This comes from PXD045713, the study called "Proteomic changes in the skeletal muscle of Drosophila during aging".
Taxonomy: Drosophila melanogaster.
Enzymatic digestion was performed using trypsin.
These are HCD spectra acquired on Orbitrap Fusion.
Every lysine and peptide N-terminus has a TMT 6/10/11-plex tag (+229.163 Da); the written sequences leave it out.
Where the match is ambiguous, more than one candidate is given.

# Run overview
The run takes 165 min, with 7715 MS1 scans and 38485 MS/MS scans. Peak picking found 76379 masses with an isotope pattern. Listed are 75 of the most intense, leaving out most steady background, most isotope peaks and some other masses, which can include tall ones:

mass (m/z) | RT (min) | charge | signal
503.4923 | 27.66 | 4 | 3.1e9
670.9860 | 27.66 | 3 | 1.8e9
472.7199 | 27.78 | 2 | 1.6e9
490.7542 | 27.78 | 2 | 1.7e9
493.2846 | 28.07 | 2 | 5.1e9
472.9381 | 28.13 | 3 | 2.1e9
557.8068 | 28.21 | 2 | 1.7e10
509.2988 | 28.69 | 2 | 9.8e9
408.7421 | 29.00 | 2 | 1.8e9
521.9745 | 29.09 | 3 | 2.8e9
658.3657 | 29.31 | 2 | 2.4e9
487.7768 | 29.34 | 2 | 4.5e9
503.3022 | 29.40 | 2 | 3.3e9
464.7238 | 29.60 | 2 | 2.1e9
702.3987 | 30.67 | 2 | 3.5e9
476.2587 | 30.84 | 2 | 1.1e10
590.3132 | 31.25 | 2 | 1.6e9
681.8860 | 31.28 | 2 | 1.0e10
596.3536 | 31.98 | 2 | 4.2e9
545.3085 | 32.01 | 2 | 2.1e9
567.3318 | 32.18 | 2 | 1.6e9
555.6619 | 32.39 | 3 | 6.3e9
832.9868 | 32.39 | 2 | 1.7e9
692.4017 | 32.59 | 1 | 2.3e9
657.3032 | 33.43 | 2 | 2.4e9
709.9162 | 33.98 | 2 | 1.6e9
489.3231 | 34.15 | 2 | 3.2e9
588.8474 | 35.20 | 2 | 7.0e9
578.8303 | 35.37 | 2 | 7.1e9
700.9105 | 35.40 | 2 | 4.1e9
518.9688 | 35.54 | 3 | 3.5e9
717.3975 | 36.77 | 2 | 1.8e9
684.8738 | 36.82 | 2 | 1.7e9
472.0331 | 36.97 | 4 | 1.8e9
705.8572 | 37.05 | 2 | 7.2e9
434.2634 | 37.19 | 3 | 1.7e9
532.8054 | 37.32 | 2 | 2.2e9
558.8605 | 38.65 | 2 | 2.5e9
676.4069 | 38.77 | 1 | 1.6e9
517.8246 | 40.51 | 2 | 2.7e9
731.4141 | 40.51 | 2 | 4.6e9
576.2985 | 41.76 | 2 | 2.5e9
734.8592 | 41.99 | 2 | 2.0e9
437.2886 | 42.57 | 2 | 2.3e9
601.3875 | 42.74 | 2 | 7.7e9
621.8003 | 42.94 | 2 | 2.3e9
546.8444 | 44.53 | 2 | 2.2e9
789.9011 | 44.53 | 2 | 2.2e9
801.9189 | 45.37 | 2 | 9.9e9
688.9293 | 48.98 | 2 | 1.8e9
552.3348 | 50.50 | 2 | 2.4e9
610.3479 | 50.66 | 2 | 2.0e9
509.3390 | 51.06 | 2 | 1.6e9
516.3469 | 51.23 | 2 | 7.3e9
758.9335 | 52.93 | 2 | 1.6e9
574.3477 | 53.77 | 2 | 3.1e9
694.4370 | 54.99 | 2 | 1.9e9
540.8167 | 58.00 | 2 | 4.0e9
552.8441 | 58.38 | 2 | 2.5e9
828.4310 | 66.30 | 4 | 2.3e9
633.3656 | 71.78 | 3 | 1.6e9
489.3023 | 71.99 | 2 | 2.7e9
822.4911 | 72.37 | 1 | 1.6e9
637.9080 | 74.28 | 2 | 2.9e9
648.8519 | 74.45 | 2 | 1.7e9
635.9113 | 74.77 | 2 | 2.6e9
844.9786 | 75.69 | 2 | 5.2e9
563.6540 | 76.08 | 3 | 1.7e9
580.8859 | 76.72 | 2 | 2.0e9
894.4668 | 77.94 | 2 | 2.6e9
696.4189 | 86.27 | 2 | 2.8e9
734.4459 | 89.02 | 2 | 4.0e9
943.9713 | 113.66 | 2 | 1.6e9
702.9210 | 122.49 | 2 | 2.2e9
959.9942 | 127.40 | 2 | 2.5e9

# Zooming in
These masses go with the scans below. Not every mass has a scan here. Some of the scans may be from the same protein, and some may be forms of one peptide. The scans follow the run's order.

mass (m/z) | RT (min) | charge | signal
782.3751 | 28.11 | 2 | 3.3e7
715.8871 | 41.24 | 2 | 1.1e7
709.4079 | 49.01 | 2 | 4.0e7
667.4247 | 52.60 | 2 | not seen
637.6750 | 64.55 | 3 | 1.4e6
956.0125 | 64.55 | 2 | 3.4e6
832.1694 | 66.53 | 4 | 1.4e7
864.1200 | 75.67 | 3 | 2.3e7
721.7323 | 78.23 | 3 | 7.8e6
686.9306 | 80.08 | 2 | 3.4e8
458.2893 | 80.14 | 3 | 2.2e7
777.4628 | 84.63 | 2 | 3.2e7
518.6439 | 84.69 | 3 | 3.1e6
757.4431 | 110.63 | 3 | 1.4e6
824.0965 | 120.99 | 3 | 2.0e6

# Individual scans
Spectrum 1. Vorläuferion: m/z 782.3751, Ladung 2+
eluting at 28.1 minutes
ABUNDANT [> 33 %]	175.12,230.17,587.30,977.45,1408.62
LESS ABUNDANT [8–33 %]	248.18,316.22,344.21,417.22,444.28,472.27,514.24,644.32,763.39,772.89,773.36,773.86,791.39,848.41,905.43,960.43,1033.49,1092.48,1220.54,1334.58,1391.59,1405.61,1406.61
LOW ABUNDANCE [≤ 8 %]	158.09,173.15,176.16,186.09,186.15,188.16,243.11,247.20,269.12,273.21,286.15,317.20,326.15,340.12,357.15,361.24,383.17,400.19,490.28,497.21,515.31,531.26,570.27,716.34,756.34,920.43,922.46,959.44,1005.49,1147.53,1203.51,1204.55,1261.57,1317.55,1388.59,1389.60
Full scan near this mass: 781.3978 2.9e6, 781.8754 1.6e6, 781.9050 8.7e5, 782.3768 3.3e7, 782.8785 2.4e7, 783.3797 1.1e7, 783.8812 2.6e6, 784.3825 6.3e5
Peptide: NQDGFGGQNGGQR
Confidence: 99%
Protein: RNA helicase (DmRH5, Q8MZI3)
Peak labels:
* 158.09 = y1-NH3
* 175.12 = y1
* 186.09 = int GQ
* 230.17 = whole tag
* 243.11 = int QN
* 286.15 = y2-NH3
* 316.22 = a1
* 344.21 = b1
* 357.15 = int GGQN
* 400.19 = y4-NH3
* 417.22 = y4
* 444.28 = a2
* 472.27 = b2
* 514.24 = y5-NH3
* 531.26 = y5
* 570.27 = b3-NH3
* 587.30 = b3
* 644.32 = b4
* 716.34 = y7
* 756.34 = y8-NH3
* 763.39 = a5
* 773.36 = y8
* 773.86 = precursor-NH3 2+
* 791.39 = b5
* 848.41 = b6
* 905.43 = b7
* 920.43 = y9
* 960.43 = y10-NH3
* 977.45 = y10
* 1005.49 = a8
* 1033.49 = b8
* 1092.48 = y11
* 1147.53 = b9
* 1203.51 = y12-NH3
* 1204.55 = b10
* 1220.54 = y12
* 1261.57 = b11

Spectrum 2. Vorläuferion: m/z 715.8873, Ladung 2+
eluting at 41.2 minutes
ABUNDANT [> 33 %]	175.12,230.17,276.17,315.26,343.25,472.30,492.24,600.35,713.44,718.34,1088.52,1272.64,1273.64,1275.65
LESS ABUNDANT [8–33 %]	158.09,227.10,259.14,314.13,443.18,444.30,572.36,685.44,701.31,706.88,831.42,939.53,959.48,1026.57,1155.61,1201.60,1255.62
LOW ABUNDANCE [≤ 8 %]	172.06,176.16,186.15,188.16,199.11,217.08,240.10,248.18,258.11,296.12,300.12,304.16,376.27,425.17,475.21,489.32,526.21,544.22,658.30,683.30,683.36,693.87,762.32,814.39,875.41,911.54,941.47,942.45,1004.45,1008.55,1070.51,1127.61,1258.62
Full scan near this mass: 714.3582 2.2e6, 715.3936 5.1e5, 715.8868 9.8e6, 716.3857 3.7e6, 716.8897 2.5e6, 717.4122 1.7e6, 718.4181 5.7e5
Peptide: IEQLPESETR
Confidence: 99%
Protein: Xanthine dehydrogenase (ry, P10351)
Peak labels:
* 158.09 = y1-NH3
* 175.12 = y1
* 199.11 = int PE-CO
* 217.08 = int ES
* 227.10 = int PE
* 230.17 = whole tag
* 240.10 = int EQ-H2O
* 258.11 = int EQ
* 259.14 = y2-NH3
* 276.17 = y2
* 296.12 = int PES-H2O
* 314.13 = int PES
* 315.26 = a1
* 343.25 = b1
* 443.18 = int PESE
* 444.30 = a2
* 472.30 = b2
* 475.21 = y4-NH3
* 492.24 = y4
* 544.22 = int PESET
* 572.36 = a3
* 600.35 = b3
* 685.44 = a4
* 701.31 = y6-NH3
* 706.88 = precursor-H2O 2+
* 713.44 = b4
* 718.34 = y6
* 814.39 = y7-NH3
* 831.42 = y7
* 911.54 = a6
* 939.53 = b6
* 941.47 = y8-H2O
* 942.45 = y8-NH3
* 959.48 = y8
* 1008.55 = b7-H2O
* 1026.57 = b7
* 1070.51 = y9-H2O
* 1088.52 = y9
* 1127.61 = a8
* 1155.61 = b8

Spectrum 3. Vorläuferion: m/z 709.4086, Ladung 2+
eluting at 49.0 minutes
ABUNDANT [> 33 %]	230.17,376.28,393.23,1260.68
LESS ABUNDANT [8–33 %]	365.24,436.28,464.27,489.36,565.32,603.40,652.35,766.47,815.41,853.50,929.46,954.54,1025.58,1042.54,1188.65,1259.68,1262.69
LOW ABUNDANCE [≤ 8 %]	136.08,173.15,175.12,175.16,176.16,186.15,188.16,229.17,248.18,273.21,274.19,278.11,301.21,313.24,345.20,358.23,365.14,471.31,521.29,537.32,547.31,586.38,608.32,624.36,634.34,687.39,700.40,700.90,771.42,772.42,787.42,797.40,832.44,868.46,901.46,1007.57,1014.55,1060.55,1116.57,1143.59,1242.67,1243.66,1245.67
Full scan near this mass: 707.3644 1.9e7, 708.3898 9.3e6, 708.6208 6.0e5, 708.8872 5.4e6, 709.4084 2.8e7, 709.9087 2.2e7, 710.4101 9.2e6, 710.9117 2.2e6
Peptide: YATSYNLK
Confidence: 99%
Protein: GM01519p (Pld3, Q9VIF2)
Peak labels:
* 136.08 = Y immonium
* 230.17 = whole tag
* 278.11 = int YN
* 365.14 = int SYN
* 365.24 = a1
* 376.28 = y1
* 393.23 = b1
* 436.28 = a2
* 464.27 = b2
* 489.36 = y2
* 537.32 = a3
* 547.31 = b3-H2O
* 565.32 = b3
* 586.38 = y3-NH3
* 603.40 = y3
* 624.36 = a4
* 634.34 = b4-H2O
* 652.35 = b4
* 700.40 = precursor-H2O 2+
* 700.90 = precursor-NH3 2+
* 766.47 = y4
* 787.42 = a5
* 797.40 = b5-H2O
* 815.41 = b5
* 853.50 = y5
* 901.46 = a6
* 929.46 = b6
* 954.54 = y6
* 1007.57 = y7-H2O
* 1014.55 = a7
* 1025.58 = y7
* 1042.54 = b7

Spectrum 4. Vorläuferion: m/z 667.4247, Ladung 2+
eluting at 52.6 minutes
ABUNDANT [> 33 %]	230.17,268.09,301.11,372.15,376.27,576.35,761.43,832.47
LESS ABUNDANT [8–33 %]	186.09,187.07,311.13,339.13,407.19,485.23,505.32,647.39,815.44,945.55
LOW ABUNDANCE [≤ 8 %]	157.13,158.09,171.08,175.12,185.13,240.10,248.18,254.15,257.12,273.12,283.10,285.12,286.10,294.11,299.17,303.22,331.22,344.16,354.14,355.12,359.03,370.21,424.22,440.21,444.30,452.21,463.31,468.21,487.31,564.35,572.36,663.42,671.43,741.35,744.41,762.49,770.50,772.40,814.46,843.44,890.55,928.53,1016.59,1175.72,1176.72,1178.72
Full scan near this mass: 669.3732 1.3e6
Peptide: TIQVVTSK
Confidence: 90%
Protein: Uncharacterized protein, isoform B (FBXL9, A0A0B4KEH1)
Peak labels:
* 230.17 = whole tag
* 303.22 = a1
* 331.22 = b1
* 376.27 = y1
* 444.30 = b2
* 463.31 = y2
* 564.35 = y3
* 572.36 = b3
* 663.42 = y4
* 671.43 = b4
* 762.49 = y5
* 770.50 = b5
* 890.55 = y6

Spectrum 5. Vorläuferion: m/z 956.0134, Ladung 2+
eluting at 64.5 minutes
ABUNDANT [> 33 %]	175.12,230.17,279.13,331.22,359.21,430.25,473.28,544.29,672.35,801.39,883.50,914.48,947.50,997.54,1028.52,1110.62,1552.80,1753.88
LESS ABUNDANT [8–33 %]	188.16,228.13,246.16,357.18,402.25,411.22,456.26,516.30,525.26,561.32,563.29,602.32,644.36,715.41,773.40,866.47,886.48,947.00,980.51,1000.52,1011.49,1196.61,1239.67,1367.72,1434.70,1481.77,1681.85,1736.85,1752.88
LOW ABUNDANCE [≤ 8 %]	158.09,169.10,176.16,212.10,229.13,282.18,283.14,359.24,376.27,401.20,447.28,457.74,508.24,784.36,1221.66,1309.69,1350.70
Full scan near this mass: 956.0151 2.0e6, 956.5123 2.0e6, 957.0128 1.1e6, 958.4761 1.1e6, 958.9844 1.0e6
Peptide: EANQEINPALENLAR
Confidence: 99%
Protein: ATP-dependent RNA helicase p62 (Rm62, P19109)
Peak labels:
* 158.09 = y1-NH3
* 169.10 = int PA
* 175.12 = y1
* 212.10 = int NP
* 228.13 = int IN
* 229.13 = y2-NH3
* 230.17 = whole tag
* 246.16 = y2
* 282.18 = int PAL
* 283.14 = int NPA
* 331.22 = a1
* 357.18 = int EIN
* 359.21 = b1
* 359.24 = y3
* 402.25 = a2
* 411.22 = int PALE
* 430.25 = b2
* 456.26 = y4-NH3
* 473.28 = y4
* 516.30 = a3
* 525.26 = int PALEN
* 544.29 = b3
* 602.32 = y5
* 644.36 = a4
* 672.35 = b4
* 715.41 = y6
* 773.40 = a5
* 784.36 = b5-NH3
* 801.39 = b5
* 866.47 = y8-NH3
* 883.50 = y8
* 886.48 = a6
* 914.48 = b6
* 947.00 = precursor-H2O 2+
* 947.50 = precursor-NH3 2+
* 980.51 = y9-NH3
* 997.54 = y9
* 1000.52 = a7
* 1011.49 = b7-NH3
* 1028.52 = b7
* 1110.62 = y10
* 1196.61 = b9
* 1221.66 = y11-H2O
* 1239.67 = y11
* 1309.69 = b10
* 1350.70 = y12-NH3
* 1367.72 = y12
* 1481.77 = y13

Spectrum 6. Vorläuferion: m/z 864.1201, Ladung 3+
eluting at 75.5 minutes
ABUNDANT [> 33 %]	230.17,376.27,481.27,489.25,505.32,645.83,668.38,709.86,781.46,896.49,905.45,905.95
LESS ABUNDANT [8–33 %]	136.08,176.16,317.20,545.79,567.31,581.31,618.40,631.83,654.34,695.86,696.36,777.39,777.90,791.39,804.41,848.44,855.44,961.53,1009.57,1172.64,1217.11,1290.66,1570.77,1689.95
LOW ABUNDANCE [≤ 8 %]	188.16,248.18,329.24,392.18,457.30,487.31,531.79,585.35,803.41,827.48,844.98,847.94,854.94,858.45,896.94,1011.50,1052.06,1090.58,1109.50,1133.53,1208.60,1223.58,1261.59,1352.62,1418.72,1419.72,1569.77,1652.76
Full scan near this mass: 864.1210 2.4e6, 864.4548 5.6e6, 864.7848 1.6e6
Peptide: SGDKDEAEQYLDIYEK
Confidence: 99%
Protein: IP04131p (Dmel\CG12883, Q9VB09)
Peak labels:
* 136.08 = Y immonium
* 230.17 = whole tag
* 317.20 = b1
* 376.27 = y1
* 392.18 = int YLD
* 481.27 = b5 2+
* 487.31 = y2-H2O
* 489.25 = b3
* 505.32 = y2
* 545.79 = b6 2+
* 581.31 = b7 2+
* 645.83 = b8 2+
* 668.38 = y3
* 709.86 = b9 2+
* 781.46 = y4
* 791.39 = b10 2+
* 847.94 = b11 2+
* 848.44 = b11 2+ isotope
* 858.45 = precursor-NH3 3+
* 896.49 = y5
* 896.94 = b12-NH3 2+
* 905.45 = b12 2+
* 905.95 = b12 2+ isotope
* 961.53 = b5
* 1009.57 = y6
* 1090.58 = b6
* 1172.64 = y7
* 1290.66 = b8
* 1418.72 = b9
* 1419.72 = b9 isotope

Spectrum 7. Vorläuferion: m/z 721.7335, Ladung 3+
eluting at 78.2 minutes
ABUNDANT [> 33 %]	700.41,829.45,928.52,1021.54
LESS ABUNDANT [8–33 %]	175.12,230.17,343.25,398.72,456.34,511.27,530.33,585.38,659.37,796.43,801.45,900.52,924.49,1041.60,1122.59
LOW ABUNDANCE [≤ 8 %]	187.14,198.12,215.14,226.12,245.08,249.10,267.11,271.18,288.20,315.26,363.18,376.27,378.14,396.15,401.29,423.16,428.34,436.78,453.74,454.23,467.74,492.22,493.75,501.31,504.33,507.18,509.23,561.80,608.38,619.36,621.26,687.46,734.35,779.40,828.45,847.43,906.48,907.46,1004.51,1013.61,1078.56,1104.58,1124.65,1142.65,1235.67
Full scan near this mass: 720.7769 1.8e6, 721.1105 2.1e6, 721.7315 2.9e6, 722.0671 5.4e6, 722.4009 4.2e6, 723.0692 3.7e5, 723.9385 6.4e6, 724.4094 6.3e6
Peptide: LIEDEVITPQHEEIIR
Confidence: 99%
Protein: AT03386p (Dmel\CG7841, Q9VUP0)
Peak labels:
* 175.12 = y1
* 187.14 = int IT-CO
* 198.12 = int PQ-CO
* 215.14 = int IT
* 226.12 = int PQ
* 230.17 = whole tag
* 245.08 = int ED
* 249.10 = int HE-H2O
* 267.11 = int HE
* 271.18 = y2-NH3
* 288.20 = y2
* 315.26 = a1
* 343.25 = b1
* 363.18 = int PQH
* 378.14 = int HEE-H2O
* 396.15 = int HEE
* 398.72 = y6 2+
* 401.29 = y3
* 428.34 = a2
* 453.74 = y7-H2O 2+
* 454.23 = y7-NH3 2+
* 456.34 = b2
* 492.22 = int PQHE
* 509.23 = int HEEI
* 511.27 = y8 2+
* 530.33 = y4
* 561.80 = y9 2+
* 585.38 = b3
* 621.26 = int PQHEE
* 659.37 = y5
* 700.41 = b4
* 734.35 = int PQHEEI
* 779.40 = y6-NH3
* 796.43 = y6
* 801.45 = a5
* 829.45 = b5
* 900.52 = a6
* 906.48 = y7-H2O
* 907.46 = y7-NH3
* 924.49 = y7
* 928.52 = b6
* 1004.51 = y8-NH3
* 1013.61 = a7
* 1021.54 = y8
* 1041.60 = b7
* 1104.58 = y9-H2O
* 1122.59 = y9
* 1124.65 = b8-H2O
* 1142.65 = b8
* 1235.67 = y10

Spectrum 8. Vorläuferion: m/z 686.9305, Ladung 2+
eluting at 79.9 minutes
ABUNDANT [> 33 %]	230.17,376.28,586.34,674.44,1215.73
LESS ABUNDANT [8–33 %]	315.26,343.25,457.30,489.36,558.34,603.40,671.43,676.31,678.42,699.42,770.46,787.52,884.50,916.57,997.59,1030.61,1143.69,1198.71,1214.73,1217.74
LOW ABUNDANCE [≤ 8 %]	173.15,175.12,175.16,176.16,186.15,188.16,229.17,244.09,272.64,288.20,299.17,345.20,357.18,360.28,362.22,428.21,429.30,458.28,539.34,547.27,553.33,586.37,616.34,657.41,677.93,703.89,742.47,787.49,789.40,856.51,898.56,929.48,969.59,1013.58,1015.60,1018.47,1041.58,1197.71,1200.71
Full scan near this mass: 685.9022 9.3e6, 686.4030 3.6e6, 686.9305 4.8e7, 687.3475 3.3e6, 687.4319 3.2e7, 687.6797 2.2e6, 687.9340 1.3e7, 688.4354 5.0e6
Peptide: LNEIANLK
Confidence: 99%
Protein: RH45712p (dokb, Q9VU75)
Peak labels:
* 230.17 = whole tag
* 244.09 = int NE
* 299.17 = int IAN
* 315.26 = a1
* 343.25 = b1
* 357.18 = int NEI
* 376.28 = y1
* 428.21 = int NEIA
* 429.30 = a2
* 457.30 = b2
* 489.36 = y2
* 558.34 = a3
* 586.34 = b3
* 586.37 = y3-NH3
* 603.40 = y3
* 657.41 = y4-NH3
* 671.43 = a4
* 674.44 = y4
* 677.93 = precursor-H2O 2+
* 678.42 = precursor-NH3 2+
* 699.42 = b4
* 742.47 = a5
* 770.46 = b5
* 787.52 = y5
* 856.51 = a6
* 884.50 = b6
* 898.56 = y6-H2O
* 916.57 = y6
* 969.59 = a7
* 997.59 = b7
* 1013.58 = y7-NH3
* 1030.61 = y7

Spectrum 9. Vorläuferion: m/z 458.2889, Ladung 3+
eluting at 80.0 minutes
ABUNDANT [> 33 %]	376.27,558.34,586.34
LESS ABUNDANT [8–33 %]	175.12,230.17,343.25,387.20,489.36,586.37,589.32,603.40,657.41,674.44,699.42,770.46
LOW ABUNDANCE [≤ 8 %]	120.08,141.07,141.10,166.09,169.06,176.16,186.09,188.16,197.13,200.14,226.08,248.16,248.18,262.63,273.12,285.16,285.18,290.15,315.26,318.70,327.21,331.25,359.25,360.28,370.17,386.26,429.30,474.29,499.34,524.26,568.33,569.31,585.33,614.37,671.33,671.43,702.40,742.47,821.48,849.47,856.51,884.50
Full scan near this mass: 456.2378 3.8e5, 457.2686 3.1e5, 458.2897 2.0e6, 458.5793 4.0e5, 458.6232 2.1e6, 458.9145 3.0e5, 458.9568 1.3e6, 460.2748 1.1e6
Same neutral mass as scan 8, in a different charge state and at about the same time. Shared peaks include that scan's b3, b4, b5, b6, y1, y2, y3 and y4.
Peptide: LNEIANLK
Confidence: 99%
Protein: RH45712p (dokb, Q9VU75)
Peak labels:
* 186.09 = int AN
* 230.17 = whole tag
* 315.26 = a1
* 343.25 = b1
* 359.25 = y1-NH3
* 376.27 = y1
* 429.30 = a2
* 489.36 = y2
* 558.34 = a3
* 568.33 = b3-H2O
* 569.31 = b3-NH3
* 586.34 = b3
* 586.37 = y3-NH3
* 603.40 = y3
* 657.41 = y4-NH3
* 671.43 = a4
* 674.44 = y4
* 699.42 = b4
* 742.47 = a5
* 770.46 = b5
* 856.51 = a6
* 884.50 = b6

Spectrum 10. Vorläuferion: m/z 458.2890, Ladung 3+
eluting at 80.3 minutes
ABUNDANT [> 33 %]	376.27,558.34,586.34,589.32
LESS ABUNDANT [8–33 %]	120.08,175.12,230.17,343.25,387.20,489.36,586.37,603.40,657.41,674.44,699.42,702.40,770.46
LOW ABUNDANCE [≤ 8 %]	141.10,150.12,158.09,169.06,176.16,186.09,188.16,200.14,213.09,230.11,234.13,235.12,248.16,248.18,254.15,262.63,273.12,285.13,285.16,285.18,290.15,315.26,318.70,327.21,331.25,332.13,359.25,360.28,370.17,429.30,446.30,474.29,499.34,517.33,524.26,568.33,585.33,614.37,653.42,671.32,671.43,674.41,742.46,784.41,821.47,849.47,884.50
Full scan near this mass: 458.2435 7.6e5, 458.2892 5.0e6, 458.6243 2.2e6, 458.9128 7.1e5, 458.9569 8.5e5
Same precursor as scan 9 and at about the same time. Shared peaks include scan 9's b3, b4, b5, b6, y1, y2, y3 and y4.
Peptide: LNEIANLK
Confidence: 99%
Protein: RH45712p (dokb, Q9VU75)
Peak labels:
* 158.09 = int AN-CO
* 186.09 = int AN
* 230.17 = whole tag
* 315.26 = a1
* 343.25 = b1
* 359.25 = y1-NH3
* 376.27 = y1
* 429.30 = a2
* 489.36 = y2
* 558.34 = a3
* 568.33 = b3-H2O
* 586.34 = b3
* 586.37 = y3-NH3
* 603.40 = y3
* 657.41 = y4-NH3
* 671.43 = a4
* 674.44 = y4
* 699.42 = b4
* 742.46 = a5
* 770.46 = b5
* 884.50 = b6

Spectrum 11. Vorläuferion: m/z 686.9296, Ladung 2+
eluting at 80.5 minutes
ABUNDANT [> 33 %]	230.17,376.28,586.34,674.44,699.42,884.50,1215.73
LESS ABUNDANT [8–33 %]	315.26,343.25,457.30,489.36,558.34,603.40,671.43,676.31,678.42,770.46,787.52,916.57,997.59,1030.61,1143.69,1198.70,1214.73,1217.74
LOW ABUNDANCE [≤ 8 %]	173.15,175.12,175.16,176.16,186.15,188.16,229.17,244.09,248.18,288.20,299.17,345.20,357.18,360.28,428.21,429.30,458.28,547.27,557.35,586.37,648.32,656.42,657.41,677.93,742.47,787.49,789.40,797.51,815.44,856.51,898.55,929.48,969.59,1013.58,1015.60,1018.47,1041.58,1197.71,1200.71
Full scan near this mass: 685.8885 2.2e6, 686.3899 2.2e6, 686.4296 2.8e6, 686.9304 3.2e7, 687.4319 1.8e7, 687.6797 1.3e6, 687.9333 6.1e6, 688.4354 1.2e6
The same neutral mass as scan 9, in a different charge state and at about the same time. Recurring here: that scan's b3, b4, b5, b6, y1, y2, y3 and y4.
Peptide: LNEIANLK
Confidence: 99%
Protein: RH45712p (dokb, Q9VU75)
Peak labels:
* 230.17 = whole tag
* 244.09 = int NE
* 299.17 = int IAN
* 315.26 = a1
* 343.25 = b1
* 357.18 = int NEI
* 376.28 = y1
* 428.21 = int NEIA
* 429.30 = a2
* 457.30 = b2
* 489.36 = y2
* 558.34 = a3
* 586.34 = b3
* 586.37 = y3-NH3
* 603.40 = y3
* 657.41 = y4-NH3
* 671.43 = a4
* 674.44 = y4
* 677.93 = precursor-H2O 2+
* 678.42 = precursor-NH3 2+
* 699.42 = b4
* 742.47 = a5
* 770.46 = b5
* 787.52 = y5
* 856.51 = a6
* 884.50 = b6
* 898.55 = y6-H2O
* 916.57 = y6
* 969.59 = a7
* 997.59 = b7
* 1013.58 = y7-NH3
* 1030.61 = y7

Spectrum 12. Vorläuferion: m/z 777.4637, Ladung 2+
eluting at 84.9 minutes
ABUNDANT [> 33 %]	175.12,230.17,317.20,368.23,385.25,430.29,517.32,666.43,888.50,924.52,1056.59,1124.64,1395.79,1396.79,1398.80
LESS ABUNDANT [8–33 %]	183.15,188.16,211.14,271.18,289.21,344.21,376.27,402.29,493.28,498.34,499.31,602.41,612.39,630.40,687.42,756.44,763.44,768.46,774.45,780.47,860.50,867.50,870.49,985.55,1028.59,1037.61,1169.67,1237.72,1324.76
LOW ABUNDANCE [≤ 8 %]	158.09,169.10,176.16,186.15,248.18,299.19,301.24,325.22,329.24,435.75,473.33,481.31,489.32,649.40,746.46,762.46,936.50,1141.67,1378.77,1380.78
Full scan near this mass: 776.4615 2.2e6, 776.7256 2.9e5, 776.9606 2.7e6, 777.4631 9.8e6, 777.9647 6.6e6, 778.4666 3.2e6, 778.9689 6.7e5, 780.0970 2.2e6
Peptide: SISLGSNPALPLR
Confidence: 99%
Protein: Hyperkinetic, isoform M (Hk, M9PHI0)
Peak labels:
* 158.09 = y1-NH3
* 169.10 = int PA
* 175.12 = y1
* 183.15 = int LP-CO
* 211.14 = int LP
* 230.17 = whole tag
* 271.18 = y2-NH3
* 289.21 = a1
* 317.20 = b1
* 368.23 = y3-NH3
* 385.25 = y3
* 402.29 = a2
* 430.29 = b2
* 481.31 = y4-NH3
* 489.32 = a3
* 498.34 = y4
* 499.31 = b3-H2O
* 517.32 = b3
* 602.41 = a4
* 612.39 = b4-H2O
* 630.40 = b4
* 649.40 = y6-NH3
* 666.43 = y6
* 687.42 = b5
* 746.46 = a6
* 756.44 = b6-H2O
* 763.44 = y7-NH3
* 768.46 = precursor-H2O 2+
* 774.45 = b6
* 780.47 = y7
* 860.50 = a7
* 867.50 = y8
* 870.49 = b7-H2O
* 888.50 = b7
* 924.52 = y9
* 985.55 = b8
* 1028.59 = a9
* 1037.61 = y10
* 1056.59 = b9
* 1124.64 = y11
* 1141.67 = a10
* 1169.67 = b10
* 1237.72 = y12

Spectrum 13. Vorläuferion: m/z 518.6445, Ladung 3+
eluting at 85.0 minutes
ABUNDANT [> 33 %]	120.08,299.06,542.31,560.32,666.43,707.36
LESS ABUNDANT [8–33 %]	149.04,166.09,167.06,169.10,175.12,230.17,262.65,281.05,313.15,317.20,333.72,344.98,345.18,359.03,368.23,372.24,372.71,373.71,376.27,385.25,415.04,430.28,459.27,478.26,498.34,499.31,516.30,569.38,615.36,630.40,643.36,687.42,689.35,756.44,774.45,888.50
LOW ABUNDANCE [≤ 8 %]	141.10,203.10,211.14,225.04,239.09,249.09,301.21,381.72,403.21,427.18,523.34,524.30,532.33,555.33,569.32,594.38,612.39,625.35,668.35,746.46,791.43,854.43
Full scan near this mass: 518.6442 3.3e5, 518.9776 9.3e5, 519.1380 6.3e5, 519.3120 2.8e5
Same neutral mass as scan 12, in a different charge state and at about the same time. Shared peaks include that scan's b4, b5, b6, b7, y1, y3, y4 and y6.
Peptide: SISLGSNPALPLR
Confidence: 99%
Protein: Hyperkinetic, isoform M (Hk, M9PHI0)
Peak labels:
* 175.12 = y1
* 230.17 = whole tag
* 317.20 = b1
* 333.72 = y6 2+
* 345.18 = int SLGS
* 368.23 = y3-NH3
* 385.25 = y3
* 430.28 = b2
* 498.34 = y4
* 499.31 = b3-H2O
* 569.38 = y5
* 612.39 = b4-H2O
* 630.40 = b4
* 666.43 = y6
* 687.42 = b5
* 746.46 = a6
* 756.44 = b6-H2O
* 774.45 = b6
* 888.50 = b7

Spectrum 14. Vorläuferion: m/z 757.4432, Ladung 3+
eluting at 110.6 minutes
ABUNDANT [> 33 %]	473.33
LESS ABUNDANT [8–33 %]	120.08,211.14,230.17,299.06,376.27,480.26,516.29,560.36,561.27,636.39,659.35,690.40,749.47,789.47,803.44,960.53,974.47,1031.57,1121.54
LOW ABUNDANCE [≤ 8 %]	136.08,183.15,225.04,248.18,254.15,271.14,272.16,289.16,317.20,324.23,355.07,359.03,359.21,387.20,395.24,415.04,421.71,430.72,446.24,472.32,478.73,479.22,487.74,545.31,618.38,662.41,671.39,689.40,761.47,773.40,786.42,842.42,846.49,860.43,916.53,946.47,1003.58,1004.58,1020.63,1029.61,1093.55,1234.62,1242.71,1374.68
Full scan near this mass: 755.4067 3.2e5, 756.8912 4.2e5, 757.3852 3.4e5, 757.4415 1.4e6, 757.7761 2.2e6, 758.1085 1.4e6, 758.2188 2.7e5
Peptide: SYPLVGNAPLLINESPK
Confidence: 99%
Protein: Probable cytochrome P450 4d14 (Cyp4d14, O46051)
Peak labels:
* 136.08 = Y immonium
* 183.15 = int PL-CO
* 211.14 = int PL
* 230.17 = whole tag
* 271.14 = int VGN
* 317.20 = b1
* 324.23 = int PLL
* 376.27 = y1
* 473.33 = y2
* 480.26 = b2
* 560.36 = y3
* 662.41 = a4
* 671.39 = y4-H2O
* 689.40 = y4
* 690.40 = b4
* 761.47 = a5
* 786.42 = y5-NH3
* 789.47 = b5
* 803.44 = y5
* 846.49 = b6
* 916.53 = y6
* 960.53 = b7
* 1003.58 = a8
* 1004.58 = a8 isotope
* 1029.61 = y7
* 1031.57 = b8

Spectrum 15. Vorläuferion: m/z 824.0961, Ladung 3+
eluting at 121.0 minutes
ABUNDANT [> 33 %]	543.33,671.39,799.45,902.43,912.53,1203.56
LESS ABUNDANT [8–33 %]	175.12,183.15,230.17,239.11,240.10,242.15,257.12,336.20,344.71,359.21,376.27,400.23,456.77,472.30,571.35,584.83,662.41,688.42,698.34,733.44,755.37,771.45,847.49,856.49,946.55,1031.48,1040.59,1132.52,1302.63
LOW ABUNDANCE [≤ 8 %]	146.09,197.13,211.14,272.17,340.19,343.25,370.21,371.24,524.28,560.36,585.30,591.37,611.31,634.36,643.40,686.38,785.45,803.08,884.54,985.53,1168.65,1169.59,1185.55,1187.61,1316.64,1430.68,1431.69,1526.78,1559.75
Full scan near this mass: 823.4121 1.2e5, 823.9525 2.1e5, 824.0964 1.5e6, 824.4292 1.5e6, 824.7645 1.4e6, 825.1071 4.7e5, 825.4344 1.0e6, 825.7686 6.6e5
Peptide: ELAQQIQQVATEFGSSSYVR
Confidence: 99%
Protein: ATP-dependent RNA helicase p62 (Rm62, P19109)
Peak labels:
* 175.12 = y1
* 230.17 = whole tag
* 242.15 = int QI
* 257.12 = int QQ
* 359.21 = b1
* 370.21 = int QQI
* 472.30 = b2
* 524.28 = y4
* 543.33 = b3
* 611.31 = y5
* 643.40 = a4
* 671.39 = b4
* 698.34 = y6
* 755.37 = y7
* 771.45 = a5
* 799.45 = b5
* 884.54 = a6
* 902.43 = y8
* 912.53 = b6
* 1031.48 = y9
* 1040.59 = b7
* 1132.52 = y10
* 1168.65 = b8
* 1185.55 = y11-H2O
* 1203.56 = y11
* 1302.63 = y12
* 1430.68 = y13
* 1431.69 = y13 isotope

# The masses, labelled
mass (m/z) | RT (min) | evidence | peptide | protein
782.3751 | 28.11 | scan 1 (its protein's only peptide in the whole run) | NQDGFGGQNGGQR | DmRH5 (rests on one peptide)
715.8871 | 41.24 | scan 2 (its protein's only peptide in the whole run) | IEQLPESETR | ry (rests on one peptide)
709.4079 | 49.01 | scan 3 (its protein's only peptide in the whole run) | YATSYNLK | Pld3 (rests on one peptide)
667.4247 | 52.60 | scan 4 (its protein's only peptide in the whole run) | TIQVVTSK | FBXL9 (rests on one peptide)
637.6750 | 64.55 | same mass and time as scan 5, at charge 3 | EANQEINPALENLAR | Rm62
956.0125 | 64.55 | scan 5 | EANQEINPALENLAR | Rm62
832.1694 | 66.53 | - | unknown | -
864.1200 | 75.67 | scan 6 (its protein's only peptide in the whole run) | SGDKDEAEQYLDIYEK | IP04131p (Q9VB09) (rests on one peptide)
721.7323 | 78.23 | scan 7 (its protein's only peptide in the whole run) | LIEDEVITPQHEEIIR | AT03386p (Q9VUP0) (rests on one peptide)
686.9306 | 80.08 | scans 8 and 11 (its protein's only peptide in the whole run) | LNEIANLK | dokb (rests on one peptide)
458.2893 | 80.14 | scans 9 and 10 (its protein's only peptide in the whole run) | LNEIANLK | dokb (rests on one peptide)
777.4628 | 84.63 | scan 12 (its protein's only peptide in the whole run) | SISLGSNPALPLR | Hyperkinetic, isoform M (M9PHI0) (rests on one peptide)
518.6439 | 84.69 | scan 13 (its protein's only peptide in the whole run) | SISLGSNPALPLR | Hyperkinetic, isoform M (M9PHI0) (rests on one peptide)
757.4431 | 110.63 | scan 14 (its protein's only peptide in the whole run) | SYPLVGNAPLLINESPK | Cyp4d14 (rests on one peptide)
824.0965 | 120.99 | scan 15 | ELAQQIQQVATEFGSSSYVR | Rm62

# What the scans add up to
- Scans 5 and 15: 2 peptides of ATP-dependent RNA helicase p62 (Rm62, P19109). These scans cover residues 365-384 and 651-665 of its 719 residues.